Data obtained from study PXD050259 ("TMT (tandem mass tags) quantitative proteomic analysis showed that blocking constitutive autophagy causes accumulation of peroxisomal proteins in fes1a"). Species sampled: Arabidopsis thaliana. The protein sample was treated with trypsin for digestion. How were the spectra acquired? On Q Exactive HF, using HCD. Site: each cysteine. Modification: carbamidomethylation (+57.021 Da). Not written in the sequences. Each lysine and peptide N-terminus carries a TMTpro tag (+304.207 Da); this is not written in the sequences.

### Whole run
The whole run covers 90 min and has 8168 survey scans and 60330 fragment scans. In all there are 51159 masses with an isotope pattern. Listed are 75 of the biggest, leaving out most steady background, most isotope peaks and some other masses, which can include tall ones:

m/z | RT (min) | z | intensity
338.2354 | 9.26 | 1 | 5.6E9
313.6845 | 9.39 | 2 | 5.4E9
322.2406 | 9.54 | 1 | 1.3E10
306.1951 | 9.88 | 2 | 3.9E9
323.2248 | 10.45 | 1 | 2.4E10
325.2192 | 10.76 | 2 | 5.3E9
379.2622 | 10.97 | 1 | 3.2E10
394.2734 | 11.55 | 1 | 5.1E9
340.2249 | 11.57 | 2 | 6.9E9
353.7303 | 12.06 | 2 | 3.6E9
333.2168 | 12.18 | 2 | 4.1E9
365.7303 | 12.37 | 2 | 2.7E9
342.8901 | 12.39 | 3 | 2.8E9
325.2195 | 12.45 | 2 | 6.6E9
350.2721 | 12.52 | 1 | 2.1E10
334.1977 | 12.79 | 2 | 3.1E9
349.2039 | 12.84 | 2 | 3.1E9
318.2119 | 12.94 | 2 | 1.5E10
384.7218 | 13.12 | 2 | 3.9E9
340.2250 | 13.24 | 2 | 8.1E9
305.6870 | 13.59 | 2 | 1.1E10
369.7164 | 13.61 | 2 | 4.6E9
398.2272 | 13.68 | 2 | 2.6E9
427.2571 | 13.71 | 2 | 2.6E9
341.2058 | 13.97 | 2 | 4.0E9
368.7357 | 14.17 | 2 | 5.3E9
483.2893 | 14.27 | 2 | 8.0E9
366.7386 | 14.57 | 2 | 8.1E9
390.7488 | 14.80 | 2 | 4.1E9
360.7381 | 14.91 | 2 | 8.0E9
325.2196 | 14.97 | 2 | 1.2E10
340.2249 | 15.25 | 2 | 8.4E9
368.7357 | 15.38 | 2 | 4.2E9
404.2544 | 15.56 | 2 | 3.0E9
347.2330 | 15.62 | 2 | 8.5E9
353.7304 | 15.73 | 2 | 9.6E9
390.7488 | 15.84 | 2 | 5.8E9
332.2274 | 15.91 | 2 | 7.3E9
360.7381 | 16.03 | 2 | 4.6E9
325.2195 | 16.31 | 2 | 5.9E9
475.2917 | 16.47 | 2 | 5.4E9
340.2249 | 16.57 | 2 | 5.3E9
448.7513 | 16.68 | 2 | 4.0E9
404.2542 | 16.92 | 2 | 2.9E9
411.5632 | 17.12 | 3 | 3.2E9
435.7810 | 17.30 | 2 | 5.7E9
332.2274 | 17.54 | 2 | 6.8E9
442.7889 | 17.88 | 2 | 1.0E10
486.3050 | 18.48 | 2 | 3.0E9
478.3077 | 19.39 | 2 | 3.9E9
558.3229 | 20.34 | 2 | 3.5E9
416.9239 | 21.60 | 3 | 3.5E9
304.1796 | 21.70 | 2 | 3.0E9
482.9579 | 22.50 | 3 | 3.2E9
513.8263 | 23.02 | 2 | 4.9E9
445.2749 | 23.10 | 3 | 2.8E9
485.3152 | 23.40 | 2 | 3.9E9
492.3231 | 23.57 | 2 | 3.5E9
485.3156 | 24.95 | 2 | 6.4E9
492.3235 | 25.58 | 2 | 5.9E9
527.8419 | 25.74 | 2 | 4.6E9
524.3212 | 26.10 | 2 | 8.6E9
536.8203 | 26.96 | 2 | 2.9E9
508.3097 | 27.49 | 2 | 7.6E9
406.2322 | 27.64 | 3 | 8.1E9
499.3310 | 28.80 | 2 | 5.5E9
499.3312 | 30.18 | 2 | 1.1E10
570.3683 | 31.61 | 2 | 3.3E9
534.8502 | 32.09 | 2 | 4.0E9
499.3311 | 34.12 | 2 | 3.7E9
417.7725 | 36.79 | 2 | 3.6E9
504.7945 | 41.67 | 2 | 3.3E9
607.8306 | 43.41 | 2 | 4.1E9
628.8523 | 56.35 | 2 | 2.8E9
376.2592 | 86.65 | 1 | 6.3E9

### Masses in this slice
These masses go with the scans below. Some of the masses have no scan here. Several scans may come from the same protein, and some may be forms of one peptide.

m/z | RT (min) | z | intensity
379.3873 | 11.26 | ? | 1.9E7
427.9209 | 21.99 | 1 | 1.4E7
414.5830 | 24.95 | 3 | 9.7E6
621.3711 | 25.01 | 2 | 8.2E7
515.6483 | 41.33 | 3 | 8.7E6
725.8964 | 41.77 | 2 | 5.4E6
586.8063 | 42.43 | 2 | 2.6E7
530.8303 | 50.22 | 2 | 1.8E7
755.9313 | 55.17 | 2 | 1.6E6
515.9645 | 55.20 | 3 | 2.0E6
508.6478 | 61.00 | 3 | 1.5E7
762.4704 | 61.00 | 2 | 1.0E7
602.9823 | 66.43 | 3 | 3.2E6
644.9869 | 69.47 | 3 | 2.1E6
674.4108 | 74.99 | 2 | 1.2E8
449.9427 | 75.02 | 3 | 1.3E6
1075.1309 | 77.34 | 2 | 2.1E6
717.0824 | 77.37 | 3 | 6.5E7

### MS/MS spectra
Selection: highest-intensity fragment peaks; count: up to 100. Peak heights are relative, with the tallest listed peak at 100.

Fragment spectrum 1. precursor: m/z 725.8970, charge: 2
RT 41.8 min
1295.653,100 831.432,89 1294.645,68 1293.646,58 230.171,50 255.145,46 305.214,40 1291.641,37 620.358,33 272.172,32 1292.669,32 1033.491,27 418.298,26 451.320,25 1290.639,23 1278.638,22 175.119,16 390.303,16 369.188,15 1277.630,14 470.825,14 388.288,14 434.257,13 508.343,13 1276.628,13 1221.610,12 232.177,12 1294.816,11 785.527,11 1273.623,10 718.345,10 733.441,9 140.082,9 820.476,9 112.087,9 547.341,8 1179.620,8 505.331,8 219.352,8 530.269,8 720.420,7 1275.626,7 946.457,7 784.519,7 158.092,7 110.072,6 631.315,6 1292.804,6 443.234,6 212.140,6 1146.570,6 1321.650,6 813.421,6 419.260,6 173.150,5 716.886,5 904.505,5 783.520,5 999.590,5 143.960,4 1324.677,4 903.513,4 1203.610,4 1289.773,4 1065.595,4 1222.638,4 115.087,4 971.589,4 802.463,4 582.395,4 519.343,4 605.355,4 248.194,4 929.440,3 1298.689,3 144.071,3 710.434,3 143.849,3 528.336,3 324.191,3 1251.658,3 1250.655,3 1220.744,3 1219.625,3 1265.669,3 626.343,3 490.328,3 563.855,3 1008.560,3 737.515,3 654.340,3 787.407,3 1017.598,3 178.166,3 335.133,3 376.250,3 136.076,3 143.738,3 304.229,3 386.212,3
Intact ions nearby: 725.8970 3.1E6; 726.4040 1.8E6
Call: LSDLSTSGNPR, 99%
Annotated peaks:
175.119 → y1 +R
272.172 → y2 +P
386.212 → y3 +N
443.234 → y4 +G
530.269 → y5 +S
631.315 → y6 +T
718.345 → y7 +S
831.432 → y8 +L
946.457 → y9 +D
1033.491 → y10 +S
418.298 → b1 +L
505.331 → b2 +S
620.358 → b3 +D
733.441 → b4 +L
820.476 → b5 +S
1008.560 → b7 +TS
1179.620 → b9 +GN
158.092 → y1-NH3
255.145 → y2-NH3
369.188 → y3-NH3
813.421 → y8-H2O
929.440 → y9-NH3
802.463 → b5-H2O
903.513 → b6-H2O
390.303 → a1
716.886 → precursor-H2O++
112.087 → Imm-R-NH3
305.214 → whole tag

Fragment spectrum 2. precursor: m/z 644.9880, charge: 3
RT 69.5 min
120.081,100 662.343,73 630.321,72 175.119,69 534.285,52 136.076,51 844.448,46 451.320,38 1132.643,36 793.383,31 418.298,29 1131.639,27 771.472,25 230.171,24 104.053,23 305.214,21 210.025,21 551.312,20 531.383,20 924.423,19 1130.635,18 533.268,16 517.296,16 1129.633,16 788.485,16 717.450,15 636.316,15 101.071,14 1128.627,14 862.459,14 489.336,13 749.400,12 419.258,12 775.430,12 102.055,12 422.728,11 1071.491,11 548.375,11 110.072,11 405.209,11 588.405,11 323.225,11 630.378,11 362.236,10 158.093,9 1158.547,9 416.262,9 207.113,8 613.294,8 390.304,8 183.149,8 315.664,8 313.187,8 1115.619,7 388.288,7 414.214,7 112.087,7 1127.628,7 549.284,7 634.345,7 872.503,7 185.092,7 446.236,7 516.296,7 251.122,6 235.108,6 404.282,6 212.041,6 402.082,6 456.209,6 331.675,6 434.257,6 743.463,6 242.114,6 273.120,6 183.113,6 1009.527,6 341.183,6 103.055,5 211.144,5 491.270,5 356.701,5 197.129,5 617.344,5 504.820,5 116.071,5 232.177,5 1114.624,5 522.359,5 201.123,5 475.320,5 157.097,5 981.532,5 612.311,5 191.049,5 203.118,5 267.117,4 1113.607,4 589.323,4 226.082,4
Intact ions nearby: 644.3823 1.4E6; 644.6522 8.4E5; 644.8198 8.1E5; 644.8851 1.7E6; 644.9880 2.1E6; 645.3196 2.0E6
Call: GGDQLSFMYPSGVDR, 99%
Annotated peaks:
175.119 → y1 +R
446.236 → y4 +GVD
533.268 → y5 +S
630.321 → y6 +P
315.664 → y6++
793.383 → y7 +Y
924.423 → y8 +M
1071.491 → y9 +F
362.236 → b1 +G
419.258 → b2 +G
534.285 → b3 +D
662.343 → b4 +Q
775.430 → b5 +L
862.459 → b6 +S
1009.527 → b7 +F
158.093 → y1-NH3
273.120 → y2-NH3
612.311 → y6-H2O
613.294 → y6-NH3
844.448 → b6-H2O
634.345 → a4
981.532 → a7
157.097 → int(GV)
183.113 → int(LS-H2O)
185.092 → int(PS)
201.123 → int(LS)
207.113 → int(SF-CO)
235.108 → int(SF)
242.114 → int(PSG)
341.183 → int(PSGV)
456.209 → int(PSGVD)
101.071 → Imm-Q
104.053 → Imm-M
112.087 → Imm-R-NH3
120.081 → Imm-F
136.076 → Imm-Y
305.214 → whole tag

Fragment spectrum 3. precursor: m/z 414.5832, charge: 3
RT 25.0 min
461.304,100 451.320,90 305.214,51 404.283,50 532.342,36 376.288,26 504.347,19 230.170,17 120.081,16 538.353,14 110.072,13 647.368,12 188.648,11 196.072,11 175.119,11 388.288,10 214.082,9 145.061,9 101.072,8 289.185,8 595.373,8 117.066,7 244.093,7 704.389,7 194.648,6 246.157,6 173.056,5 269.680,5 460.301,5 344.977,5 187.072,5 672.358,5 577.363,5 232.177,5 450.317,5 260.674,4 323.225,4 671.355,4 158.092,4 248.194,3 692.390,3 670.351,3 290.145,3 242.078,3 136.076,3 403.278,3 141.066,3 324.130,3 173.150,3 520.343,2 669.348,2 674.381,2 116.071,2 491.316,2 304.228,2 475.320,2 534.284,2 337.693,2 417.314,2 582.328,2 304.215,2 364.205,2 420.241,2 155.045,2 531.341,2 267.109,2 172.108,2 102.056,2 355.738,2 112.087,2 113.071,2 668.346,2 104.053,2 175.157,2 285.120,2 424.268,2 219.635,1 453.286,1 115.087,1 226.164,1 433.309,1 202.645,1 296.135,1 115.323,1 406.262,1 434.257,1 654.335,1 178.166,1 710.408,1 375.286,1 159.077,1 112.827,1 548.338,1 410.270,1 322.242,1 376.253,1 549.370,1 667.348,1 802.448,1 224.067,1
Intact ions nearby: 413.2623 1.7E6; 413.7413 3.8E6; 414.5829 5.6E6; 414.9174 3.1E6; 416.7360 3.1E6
Call: VGADGSK, 99%
Annotated peaks:
451.320 → y1 +K
226.164 → y1++
538.353 → y2 +S
269.680 → y2++
595.373 → y3 +G
710.408 → y4 +D
404.283 → b1 +V
461.304 → b2 +G
532.342 → b3 +A
647.368 → b4 +D
704.389 → b5 +G
520.343 → y2-H2O
260.674 → y2-H2O++
577.363 → y3-H2O
289.185 → y3-H2O++
692.390 → y4-H2O
376.288 → a1
433.309 → a2
504.347 → a3
117.066 → int(GS-CO)
145.061 → int(GS)
159.077 → int(AD-CO)
173.056 → int(DG)
187.072 → int(AD)
244.093 → int(GAD)
305.214 → whole tag

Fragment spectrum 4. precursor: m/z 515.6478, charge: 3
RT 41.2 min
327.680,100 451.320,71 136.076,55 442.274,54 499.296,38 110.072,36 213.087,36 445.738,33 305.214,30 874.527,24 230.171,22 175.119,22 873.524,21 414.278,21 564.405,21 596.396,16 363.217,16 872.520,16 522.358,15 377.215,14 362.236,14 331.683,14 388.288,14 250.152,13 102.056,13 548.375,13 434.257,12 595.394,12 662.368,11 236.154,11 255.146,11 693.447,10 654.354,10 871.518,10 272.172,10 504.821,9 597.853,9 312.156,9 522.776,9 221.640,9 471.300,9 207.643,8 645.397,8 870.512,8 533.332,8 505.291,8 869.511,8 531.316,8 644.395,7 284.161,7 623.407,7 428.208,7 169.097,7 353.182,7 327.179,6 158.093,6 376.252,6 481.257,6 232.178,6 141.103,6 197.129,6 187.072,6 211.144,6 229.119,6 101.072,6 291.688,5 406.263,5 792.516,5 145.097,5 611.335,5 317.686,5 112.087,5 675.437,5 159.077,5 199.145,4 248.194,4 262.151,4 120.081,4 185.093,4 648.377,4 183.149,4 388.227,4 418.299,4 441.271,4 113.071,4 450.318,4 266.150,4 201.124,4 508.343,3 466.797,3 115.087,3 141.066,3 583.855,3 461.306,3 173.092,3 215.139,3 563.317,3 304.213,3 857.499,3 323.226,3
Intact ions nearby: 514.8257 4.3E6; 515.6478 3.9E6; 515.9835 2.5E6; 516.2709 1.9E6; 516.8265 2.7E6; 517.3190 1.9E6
Call: HPDVVEIK, 99%
Annotated peaks:
451.320 → y1 +K
564.405 → y2 +I
693.447 → y3 +E
792.516 → y4 +V
442.274 → b1 +H
221.640 → b1++
654.354 → b3 +PD
327.680 → b3++
377.215 → b4++ +V
675.437 → y3-H2O
414.278 → a1
312.156 → int(PDV)
441.271 → int(VVEI)
102.056 → Imm-E
110.072 → Imm-H
305.214 → whole tag

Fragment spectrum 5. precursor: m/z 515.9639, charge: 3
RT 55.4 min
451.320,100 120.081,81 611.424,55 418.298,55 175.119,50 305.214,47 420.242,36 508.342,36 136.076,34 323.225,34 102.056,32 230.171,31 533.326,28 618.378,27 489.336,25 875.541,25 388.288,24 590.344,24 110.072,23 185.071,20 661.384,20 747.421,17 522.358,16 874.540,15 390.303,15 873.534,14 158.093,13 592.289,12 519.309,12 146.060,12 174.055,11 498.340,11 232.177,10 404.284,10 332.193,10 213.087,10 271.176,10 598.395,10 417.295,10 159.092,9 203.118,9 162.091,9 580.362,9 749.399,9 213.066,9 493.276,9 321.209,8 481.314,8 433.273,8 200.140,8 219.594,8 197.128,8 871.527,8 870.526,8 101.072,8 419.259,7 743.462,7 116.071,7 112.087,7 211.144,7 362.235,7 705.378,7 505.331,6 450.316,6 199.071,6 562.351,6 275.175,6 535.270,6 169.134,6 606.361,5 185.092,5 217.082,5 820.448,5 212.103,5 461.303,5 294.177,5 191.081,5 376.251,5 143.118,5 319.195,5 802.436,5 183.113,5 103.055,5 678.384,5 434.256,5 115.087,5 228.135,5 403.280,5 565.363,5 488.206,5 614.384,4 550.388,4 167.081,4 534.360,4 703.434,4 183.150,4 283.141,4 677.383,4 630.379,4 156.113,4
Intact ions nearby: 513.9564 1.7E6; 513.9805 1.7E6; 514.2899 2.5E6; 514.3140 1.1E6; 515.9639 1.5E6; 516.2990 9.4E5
Call: unidentified

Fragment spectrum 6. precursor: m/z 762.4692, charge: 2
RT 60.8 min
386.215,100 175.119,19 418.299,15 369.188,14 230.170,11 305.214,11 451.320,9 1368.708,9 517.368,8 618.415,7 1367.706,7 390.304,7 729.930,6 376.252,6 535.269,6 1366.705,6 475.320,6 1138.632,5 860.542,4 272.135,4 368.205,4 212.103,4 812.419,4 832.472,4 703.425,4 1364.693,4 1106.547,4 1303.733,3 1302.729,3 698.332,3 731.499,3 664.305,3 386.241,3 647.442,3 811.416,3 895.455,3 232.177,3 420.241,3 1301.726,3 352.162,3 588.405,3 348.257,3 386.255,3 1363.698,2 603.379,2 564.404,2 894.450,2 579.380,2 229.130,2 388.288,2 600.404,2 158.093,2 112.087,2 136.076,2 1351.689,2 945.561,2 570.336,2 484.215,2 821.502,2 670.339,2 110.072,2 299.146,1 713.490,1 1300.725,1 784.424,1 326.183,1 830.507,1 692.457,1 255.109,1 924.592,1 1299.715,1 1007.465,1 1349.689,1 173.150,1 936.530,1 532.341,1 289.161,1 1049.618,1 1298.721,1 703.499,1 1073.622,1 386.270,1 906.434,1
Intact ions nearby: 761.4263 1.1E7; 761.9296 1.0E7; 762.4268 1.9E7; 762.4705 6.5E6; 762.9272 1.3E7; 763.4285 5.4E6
Call: AVIDELQK, 90%
Annotated peaks:
451.320 → y1 +K
579.380 → y2 +Q
692.457 → y3 +L
821.502 → y4 +E
936.530 → y5 +D
1049.618 → y6 +I
376.252 → b1 +A
475.320 → b2 +V
588.405 → b3 +I
703.425 → b4 +D
832.472 → b5 +E
945.561 → b6 +L
1073.622 → b7 +Q
348.257 → a1
305.214 → whole tag

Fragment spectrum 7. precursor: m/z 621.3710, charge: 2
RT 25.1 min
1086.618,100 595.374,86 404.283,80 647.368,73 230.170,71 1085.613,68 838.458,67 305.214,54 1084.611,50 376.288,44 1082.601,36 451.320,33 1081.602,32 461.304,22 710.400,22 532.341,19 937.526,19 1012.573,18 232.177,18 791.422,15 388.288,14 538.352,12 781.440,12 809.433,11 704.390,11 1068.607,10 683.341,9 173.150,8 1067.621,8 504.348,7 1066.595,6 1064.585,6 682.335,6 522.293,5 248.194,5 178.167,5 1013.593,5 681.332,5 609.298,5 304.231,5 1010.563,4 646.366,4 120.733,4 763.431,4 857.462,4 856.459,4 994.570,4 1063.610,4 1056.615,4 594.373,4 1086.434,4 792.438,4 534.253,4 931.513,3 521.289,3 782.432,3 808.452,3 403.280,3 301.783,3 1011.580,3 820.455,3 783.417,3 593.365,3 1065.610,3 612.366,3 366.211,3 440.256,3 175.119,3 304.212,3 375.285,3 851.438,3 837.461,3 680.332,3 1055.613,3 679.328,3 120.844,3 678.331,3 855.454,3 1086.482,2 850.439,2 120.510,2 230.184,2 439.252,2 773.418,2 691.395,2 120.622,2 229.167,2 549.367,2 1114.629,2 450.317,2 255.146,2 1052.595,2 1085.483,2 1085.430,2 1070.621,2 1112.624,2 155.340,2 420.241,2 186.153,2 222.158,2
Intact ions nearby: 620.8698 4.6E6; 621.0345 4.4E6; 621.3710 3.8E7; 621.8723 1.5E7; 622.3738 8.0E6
The same neutral mass as scan 3, in a different charge state and at about the same time. Recurring here: scan 3's b2, b3, b4, b5, y1, y2, y3 and y4.
Call: VGADGSK, 99%
Annotated peaks:
451.320 → y1 +K
538.352 → y2 +S
595.374 → y3 +G
710.400 → y4 +D
781.440 → y5 +A
838.458 → y6 +G
404.283 → b1 +V
461.304 → b2 +G
532.341 → b3 +A
647.368 → b4 +D
704.390 → b5 +G
791.422 → b6 +S
763.431 → y5-H2O
820.455 → y6-H2O
773.418 → b6-H2O
376.288 → a1
504.348 → a3
612.366 → precursor-H2O++
305.214 → whole tag

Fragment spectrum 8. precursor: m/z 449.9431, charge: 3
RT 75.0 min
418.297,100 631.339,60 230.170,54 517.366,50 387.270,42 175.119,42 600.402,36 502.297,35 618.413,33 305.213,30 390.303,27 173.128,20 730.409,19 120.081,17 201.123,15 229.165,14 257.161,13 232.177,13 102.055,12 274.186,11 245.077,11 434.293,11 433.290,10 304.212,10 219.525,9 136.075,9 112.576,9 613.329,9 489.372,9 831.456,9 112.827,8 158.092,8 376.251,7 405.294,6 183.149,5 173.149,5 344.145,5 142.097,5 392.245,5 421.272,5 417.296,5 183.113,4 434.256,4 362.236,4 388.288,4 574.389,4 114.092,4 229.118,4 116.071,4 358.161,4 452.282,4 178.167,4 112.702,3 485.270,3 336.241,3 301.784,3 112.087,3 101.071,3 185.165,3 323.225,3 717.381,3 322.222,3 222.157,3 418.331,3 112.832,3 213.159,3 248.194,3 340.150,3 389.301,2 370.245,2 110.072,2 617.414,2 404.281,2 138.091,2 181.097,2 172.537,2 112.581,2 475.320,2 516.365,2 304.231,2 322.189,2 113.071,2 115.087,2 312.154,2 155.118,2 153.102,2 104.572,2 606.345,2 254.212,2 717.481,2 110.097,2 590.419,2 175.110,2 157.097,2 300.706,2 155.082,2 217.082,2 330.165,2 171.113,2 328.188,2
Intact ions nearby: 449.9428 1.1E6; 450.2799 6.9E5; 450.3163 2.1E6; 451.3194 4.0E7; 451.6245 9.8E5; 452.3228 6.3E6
Call: LVTVEDIVR, 99%
Annotated peaks:
175.119 → y1 +R
274.186 → y2 +V
387.270 → y3 +I
502.297 → y4 +D
631.339 → y5 +E
730.409 → y6 +V
831.456 → y7 +T
418.297 → b1 +L
517.366 → b2 +V
618.413 → b3 +T
717.481 → b4 +V
158.092 → y1-NH3
257.161 → y2-NH3
370.245 → y3-NH3
485.270 → y4-NH3
613.329 → y5-H2O
600.402 → b3-H2O
390.303 → a1
489.372 → a2
590.419 → a3
173.128 → int(VT-CO)
183.113 → int(VT-H2O)
185.165 → int(IV-CO)
201.123 → int(VT)
213.159 → int(IV)
217.082 → int(ED-CO)
229.118 → int(VE)
245.077 → int(ED)
312.154 → int(TVE-H2O)
328.188 → int(DIV)
330.165 → int(TVE)
340.150 → int(EDI-H2O)
344.145 → int(VED)
358.161 → int(EDI)
102.055 → Imm-E
112.087 → Imm-R-NH3
305.213 → whole tag

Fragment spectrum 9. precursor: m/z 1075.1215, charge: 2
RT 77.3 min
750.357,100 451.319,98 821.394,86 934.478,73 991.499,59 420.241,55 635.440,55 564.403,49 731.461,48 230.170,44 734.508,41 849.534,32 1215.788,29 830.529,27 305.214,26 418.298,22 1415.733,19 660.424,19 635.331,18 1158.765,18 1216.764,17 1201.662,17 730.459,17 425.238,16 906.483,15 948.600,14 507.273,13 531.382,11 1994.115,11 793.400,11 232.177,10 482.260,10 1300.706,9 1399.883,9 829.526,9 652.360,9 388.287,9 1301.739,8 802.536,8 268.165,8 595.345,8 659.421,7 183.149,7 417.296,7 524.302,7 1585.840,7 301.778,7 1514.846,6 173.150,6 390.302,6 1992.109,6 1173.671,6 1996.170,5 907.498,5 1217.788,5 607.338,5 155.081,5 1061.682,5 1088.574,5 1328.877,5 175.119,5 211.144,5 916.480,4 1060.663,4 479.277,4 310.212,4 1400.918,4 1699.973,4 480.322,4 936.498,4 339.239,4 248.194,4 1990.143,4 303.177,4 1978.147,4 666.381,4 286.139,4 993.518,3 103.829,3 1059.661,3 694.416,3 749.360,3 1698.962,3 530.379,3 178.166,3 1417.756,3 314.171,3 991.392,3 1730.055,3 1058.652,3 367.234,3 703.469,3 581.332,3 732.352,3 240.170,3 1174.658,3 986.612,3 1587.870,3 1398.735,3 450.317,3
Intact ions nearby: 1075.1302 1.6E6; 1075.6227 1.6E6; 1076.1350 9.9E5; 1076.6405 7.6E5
Call: DSQDALGPLVDVALK, 99%
Annotated peaks:
451.319 → y1 +K
564.403 → y2 +L
635.440 → y3 +A
734.508 → y4 +V
849.534 → y5 +D
948.600 → y6 +V
1061.682 → y7 +L
1399.883 → y11
420.241 → b1 +D
507.273 → b2 +S
635.331 → b3 +Q
750.357 → b4 +D
821.394 → b5 +A
934.478 → b6 +L
991.499 → b7 +G
1300.706 → b10 +PLV
1415.733 → b11 +D
1585.840 → b13 +VA
732.352 → b4-H2O
479.277 → a2
607.338 → a3
793.400 → a5
906.483 → a6
155.081 → int(GP)
183.149 → int(PL-CO)
211.144 → int(PL)
268.165 → int(LGP)
286.139 → int(DVA)
310.212 → int(PLV)
314.171 → int(VDV)
367.234 → int(GPLV)
425.238 → int(PLVD)
595.345 → int(PLVDVA)
305.214 → whole tag

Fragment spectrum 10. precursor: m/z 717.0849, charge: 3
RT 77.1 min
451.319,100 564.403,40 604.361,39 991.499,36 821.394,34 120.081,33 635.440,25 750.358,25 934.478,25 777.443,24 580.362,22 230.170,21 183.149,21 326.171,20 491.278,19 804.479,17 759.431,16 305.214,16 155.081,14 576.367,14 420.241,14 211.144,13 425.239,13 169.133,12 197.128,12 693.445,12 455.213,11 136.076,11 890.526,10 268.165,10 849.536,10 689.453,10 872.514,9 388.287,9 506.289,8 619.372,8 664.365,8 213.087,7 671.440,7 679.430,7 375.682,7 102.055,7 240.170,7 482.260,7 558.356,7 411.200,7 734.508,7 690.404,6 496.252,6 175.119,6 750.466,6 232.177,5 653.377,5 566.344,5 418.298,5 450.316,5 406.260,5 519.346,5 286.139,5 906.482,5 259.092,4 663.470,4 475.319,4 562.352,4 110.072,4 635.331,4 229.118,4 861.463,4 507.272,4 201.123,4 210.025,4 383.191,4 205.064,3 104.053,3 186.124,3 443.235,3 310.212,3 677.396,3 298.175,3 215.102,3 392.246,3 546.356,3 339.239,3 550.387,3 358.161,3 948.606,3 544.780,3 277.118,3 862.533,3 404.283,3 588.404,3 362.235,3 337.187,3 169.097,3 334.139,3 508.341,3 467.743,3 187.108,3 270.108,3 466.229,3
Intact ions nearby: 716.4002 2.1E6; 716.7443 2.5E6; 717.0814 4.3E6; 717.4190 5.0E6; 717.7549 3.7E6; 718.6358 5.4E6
The same neutral mass as scan 9, at another charge and at about the same time. The peaks in common include scan 9's b6, b7, y1, y2, y3, y4, y5 and y6.
Call: DSQDALGPLVDVALK, 99%
Annotated peaks:
451.319 → y1 +K
564.403 → y2 +L
635.440 → y3 +A
734.508 → y4 +V
849.536 → y5 +D
948.606 → y6 +V
420.241 → b1 +D
507.272 → b2 +S
635.331 → b3 +Q
750.358 → b4 +D
821.394 → b5 +A
934.478 → b6 +L
991.499 → b7 +G
392.246 → a1
906.482 → a6
268.165 → int(LGP)
286.139 → int(DVA)
310.212 → int(PLV)
425.239 → int(PLVD)
305.214 → whole tag

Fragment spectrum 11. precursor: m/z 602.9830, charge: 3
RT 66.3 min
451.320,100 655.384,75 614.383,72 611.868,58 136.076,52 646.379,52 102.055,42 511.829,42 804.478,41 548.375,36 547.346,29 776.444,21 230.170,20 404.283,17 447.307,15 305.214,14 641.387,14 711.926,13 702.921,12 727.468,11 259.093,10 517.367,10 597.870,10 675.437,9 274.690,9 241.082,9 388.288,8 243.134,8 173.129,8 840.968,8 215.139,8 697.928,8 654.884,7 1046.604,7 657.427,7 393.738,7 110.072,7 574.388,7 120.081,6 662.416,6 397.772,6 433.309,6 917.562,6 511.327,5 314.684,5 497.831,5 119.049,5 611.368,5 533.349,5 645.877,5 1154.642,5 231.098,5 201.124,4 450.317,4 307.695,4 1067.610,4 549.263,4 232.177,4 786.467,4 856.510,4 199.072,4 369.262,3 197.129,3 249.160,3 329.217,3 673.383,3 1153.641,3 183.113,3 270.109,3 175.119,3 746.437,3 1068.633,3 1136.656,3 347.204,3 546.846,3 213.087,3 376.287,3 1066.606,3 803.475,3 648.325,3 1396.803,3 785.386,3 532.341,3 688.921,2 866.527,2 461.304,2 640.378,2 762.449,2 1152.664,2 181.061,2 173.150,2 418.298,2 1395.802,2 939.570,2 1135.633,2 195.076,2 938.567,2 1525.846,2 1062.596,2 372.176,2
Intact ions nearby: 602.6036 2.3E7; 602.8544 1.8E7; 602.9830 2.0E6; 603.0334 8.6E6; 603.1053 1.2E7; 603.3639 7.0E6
Call: INDVFEHVSDATR, 90%
Annotated peaks:
175.119 → y1 +R
347.204 → y3 +AT
549.263 → y5 +SD
648.325 → y6 +V
785.386 → y7 +H
418.298 → b1 +I
532.341 → b2 +N
746.437 → b4 +DV
102.055 → Imm-E
110.072 → Imm-H
120.081 → Imm-F
305.214 → whole tag
Probable second peptide in the scan: VLGTEIEVNPK [z=3] - y1 451.320, b2 517.367, y2 548.375, b3 574.388, y3 662.416, b4 675.437, b5 804.478, b6 917.562, b7 1046.604

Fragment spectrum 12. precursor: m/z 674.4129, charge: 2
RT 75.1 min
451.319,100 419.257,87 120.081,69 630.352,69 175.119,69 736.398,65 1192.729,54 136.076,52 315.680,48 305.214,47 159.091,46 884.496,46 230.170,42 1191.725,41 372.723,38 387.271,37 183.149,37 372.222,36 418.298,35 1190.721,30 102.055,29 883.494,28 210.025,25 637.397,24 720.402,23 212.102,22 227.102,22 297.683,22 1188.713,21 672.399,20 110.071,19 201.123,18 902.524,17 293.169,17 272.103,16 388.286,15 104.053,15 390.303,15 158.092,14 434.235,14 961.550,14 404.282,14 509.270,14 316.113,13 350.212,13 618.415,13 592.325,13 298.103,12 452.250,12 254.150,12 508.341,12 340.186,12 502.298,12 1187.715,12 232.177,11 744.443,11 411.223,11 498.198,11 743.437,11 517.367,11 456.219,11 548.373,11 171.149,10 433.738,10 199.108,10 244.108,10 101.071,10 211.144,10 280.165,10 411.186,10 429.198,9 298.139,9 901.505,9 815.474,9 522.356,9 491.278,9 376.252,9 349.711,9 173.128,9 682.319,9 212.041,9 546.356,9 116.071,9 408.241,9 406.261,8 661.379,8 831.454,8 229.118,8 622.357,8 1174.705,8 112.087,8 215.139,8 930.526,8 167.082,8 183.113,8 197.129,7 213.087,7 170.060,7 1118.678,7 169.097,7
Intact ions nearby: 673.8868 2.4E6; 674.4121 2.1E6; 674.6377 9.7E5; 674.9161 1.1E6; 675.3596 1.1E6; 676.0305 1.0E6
Same neutral mass as scan 8, at another charge and at about the same time. The peaks in common include scan 8's b1, b2, b3, y1, y3, y4 and y7.
Call: LVTVEDIVR, 90%
Annotated peaks:
175.119 → y1 +R
387.271 → y3 +IV
502.298 → y4 +D
831.454 → y7 +TVE
930.526 → y8 +V
418.298 → b1 +L
517.367 → b2 +V
618.415 → b3 +T
961.550 → b6 +VED
158.092 → y1-NH3
390.303 → a1
102.055 → Imm-E
112.087 → Imm-R-NH3
305.214 → whole tag

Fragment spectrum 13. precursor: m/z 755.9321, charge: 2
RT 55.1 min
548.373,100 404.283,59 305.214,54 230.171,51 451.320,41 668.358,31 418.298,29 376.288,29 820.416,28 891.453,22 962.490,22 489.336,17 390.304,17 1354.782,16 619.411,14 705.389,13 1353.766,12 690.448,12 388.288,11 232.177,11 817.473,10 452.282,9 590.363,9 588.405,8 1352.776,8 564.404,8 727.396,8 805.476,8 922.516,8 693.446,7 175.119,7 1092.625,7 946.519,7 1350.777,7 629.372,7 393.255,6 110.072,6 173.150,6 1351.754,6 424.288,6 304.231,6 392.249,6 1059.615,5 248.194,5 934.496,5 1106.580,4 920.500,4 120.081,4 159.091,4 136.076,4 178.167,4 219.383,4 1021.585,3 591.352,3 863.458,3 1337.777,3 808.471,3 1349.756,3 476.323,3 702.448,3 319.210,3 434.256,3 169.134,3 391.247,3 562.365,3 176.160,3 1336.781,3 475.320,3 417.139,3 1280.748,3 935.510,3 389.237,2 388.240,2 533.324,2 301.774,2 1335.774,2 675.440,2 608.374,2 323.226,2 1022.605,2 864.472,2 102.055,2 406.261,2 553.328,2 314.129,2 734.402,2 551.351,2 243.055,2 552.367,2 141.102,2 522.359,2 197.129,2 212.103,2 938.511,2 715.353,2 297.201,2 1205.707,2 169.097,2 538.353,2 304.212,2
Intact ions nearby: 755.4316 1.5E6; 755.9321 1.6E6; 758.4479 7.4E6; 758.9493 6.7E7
Call: VWDDAAPK at M+1, 99%
Annotated peaks:
451.320 → y1 +K
548.373 → y2 +P
619.411 → y3 +A
690.448 → y4 +A
805.476 → y5 +D
920.500 → y6 +D
1106.580 → y7 +W
404.283 → b1 +V
590.363 → b2 +W
705.389 → b3 +D
820.416 → b4 +D
891.453 → b5 +A
962.490 → b6 +A
376.288 → a1
562.365 → a2
863.458 → a5
934.496 → a6
141.102 → int(AP-CO)
169.097 → int(AP)
417.139 → int(WDD)
159.091 → Imm-W
305.214 → whole tag

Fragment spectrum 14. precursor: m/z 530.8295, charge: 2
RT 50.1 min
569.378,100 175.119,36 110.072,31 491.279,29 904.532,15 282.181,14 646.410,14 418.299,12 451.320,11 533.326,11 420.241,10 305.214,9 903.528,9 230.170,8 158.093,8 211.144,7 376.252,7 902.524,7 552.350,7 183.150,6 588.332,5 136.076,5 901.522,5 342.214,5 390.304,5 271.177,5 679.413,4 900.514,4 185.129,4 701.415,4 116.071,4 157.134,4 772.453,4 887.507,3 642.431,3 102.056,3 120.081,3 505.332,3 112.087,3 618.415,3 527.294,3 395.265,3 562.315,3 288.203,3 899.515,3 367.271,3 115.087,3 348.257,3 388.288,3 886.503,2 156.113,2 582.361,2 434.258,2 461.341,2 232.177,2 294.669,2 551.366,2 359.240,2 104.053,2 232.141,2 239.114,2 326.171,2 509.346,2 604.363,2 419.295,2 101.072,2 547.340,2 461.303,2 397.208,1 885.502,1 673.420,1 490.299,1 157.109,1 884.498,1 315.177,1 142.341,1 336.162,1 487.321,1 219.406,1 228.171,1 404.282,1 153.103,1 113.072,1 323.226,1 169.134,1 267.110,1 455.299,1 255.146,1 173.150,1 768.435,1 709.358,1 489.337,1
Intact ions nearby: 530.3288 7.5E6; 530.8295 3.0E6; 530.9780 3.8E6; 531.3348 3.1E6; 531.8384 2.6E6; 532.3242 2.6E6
Call: ADPLALR at M+1, 99%
Annotated peaks:
175.119 → y1 +R
288.203 → y2 +L
359.240 → y3 +A
569.378 → y5 +PL
376.252 → b1 +A
491.279 → b2 +D
588.332 → b3 +P
701.415 → b4 +L
772.453 → b5 +A
157.109 → y1-H2O
158.093 → y1-NH3
271.177 → y2-NH3
342.214 → y3-NH3
455.299 → y4-NH3
552.350 → y5-NH3
348.257 → a1
673.420 → a4
157.134 → int(LA-CO)
183.150 → int(PL-CO)
185.129 → int(LA)
211.144 → int(PL)
282.181 → int(PLA)
326.171 → int(DPL)
395.265 → int(PLAL)
397.208 → int(DPLA)
112.087 → Imm-R-NH3
305.214 → whole tag

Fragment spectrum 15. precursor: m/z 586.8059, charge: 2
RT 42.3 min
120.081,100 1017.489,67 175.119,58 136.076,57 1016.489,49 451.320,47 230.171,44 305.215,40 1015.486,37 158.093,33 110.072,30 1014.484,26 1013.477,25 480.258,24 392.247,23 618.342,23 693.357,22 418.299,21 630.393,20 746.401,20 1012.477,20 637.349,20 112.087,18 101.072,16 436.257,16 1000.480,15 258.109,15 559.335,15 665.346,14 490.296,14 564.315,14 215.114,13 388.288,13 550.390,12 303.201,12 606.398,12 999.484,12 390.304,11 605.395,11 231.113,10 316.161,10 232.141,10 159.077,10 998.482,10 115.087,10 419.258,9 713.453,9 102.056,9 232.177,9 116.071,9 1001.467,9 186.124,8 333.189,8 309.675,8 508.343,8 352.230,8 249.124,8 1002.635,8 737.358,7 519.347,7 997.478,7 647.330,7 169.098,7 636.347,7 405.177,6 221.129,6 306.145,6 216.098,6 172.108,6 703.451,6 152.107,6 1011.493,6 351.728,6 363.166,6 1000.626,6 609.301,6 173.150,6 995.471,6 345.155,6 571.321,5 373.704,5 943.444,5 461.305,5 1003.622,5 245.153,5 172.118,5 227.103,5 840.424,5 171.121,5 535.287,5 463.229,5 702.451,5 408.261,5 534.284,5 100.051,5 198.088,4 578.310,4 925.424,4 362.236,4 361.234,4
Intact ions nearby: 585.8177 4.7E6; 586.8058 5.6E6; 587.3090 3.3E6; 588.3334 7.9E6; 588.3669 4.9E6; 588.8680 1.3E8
Call: MQEFTGR, 99%
Annotated peaks:
175.119 → y1 +R
232.141 → y2 +G
333.189 → y3 +T
480.258 → y4 +F
609.301 → y5 +E
737.358 → y6 +Q
436.257 → b1 +M
564.315 → b2 +Q
693.357 → b3 +E
840.424 → b4 +F
158.093 → y1-NH3
215.114 → y2-NH3
316.161 → y3-NH3
463.229 → y4-NH3
408.261 → a1
306.145 → int(FTG)
405.177 → int(QEF)
101.072 → Imm-Q
102.056 → Imm-E
112.087 → Imm-R-NH3
120.081 → Imm-F
305.215 → whole tag

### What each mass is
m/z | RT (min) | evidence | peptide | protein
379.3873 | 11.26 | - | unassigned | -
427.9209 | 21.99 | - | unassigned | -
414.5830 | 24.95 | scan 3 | VGADGSK | At1g70730
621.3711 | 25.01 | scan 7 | VGADGSK | At1g70730
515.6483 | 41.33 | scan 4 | HPDVVEIK | MPK8 (or a close relative)
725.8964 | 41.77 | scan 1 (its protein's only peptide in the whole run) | LSDLSTSGNPR | AT4g30600/F17I23_60 (Q9M0A0) (rests on one peptide)
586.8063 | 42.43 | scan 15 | MQEFTGR | At1g70730
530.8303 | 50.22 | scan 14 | ADPLALR at M+1 | MPK8 (or a close relative)
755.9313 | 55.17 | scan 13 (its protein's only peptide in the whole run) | VWDDAAPK at M+1 | AT4g30600/F17I23_60 (Q9M0A0) (rests on one peptide)
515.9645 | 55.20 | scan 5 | unassigned | -
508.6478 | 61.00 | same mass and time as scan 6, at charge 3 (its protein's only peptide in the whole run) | AVIDELQK | KCS5 (or a close relative) (rests on one peptide)
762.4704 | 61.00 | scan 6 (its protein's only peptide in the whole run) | AVIDELQK | KCS5 (or a close relative) (rests on one peptide)
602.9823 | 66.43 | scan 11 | INDVFEHVSDATR | MPK8 (or a close relative)
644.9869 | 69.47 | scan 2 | GGDQLSFMYPSGVDR | MPK8
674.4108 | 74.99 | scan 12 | LVTVEDIVR | At1g70730
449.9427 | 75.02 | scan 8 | LVTVEDIVR | At1g70730
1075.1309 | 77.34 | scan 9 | DSQDALGPLVDVALK | At1g70730
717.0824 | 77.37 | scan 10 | DSQDALGPLVDVALK | At1g70730

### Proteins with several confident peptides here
- Scans 1 and 13: 2 peptides of AT4g30600/F17I23_60 (At4g30600, Q9M0A0). These scans cover residues 259-266 and 567-577 of its 634 residues.
- Scans 2, 4, 11 and 14: 4 peptides of Mitogen-activated protein kinase 8 (MPK8, Q9LM33). These scans cover residues 135-147, 160-167, 364-370 and 449-463 of its 589 residues. 3 of the peptides could also come from a close relative.
- Scans 3, 7, 8, 9, 10, 12 and 15: 4 peptides of Probable phosphoglucomutase, cytoplasmic 2 (At1g70730, Q9SGC1). These scans cover residues 108-114, 428-436, 554-568 and 572-578 of its 585 residues.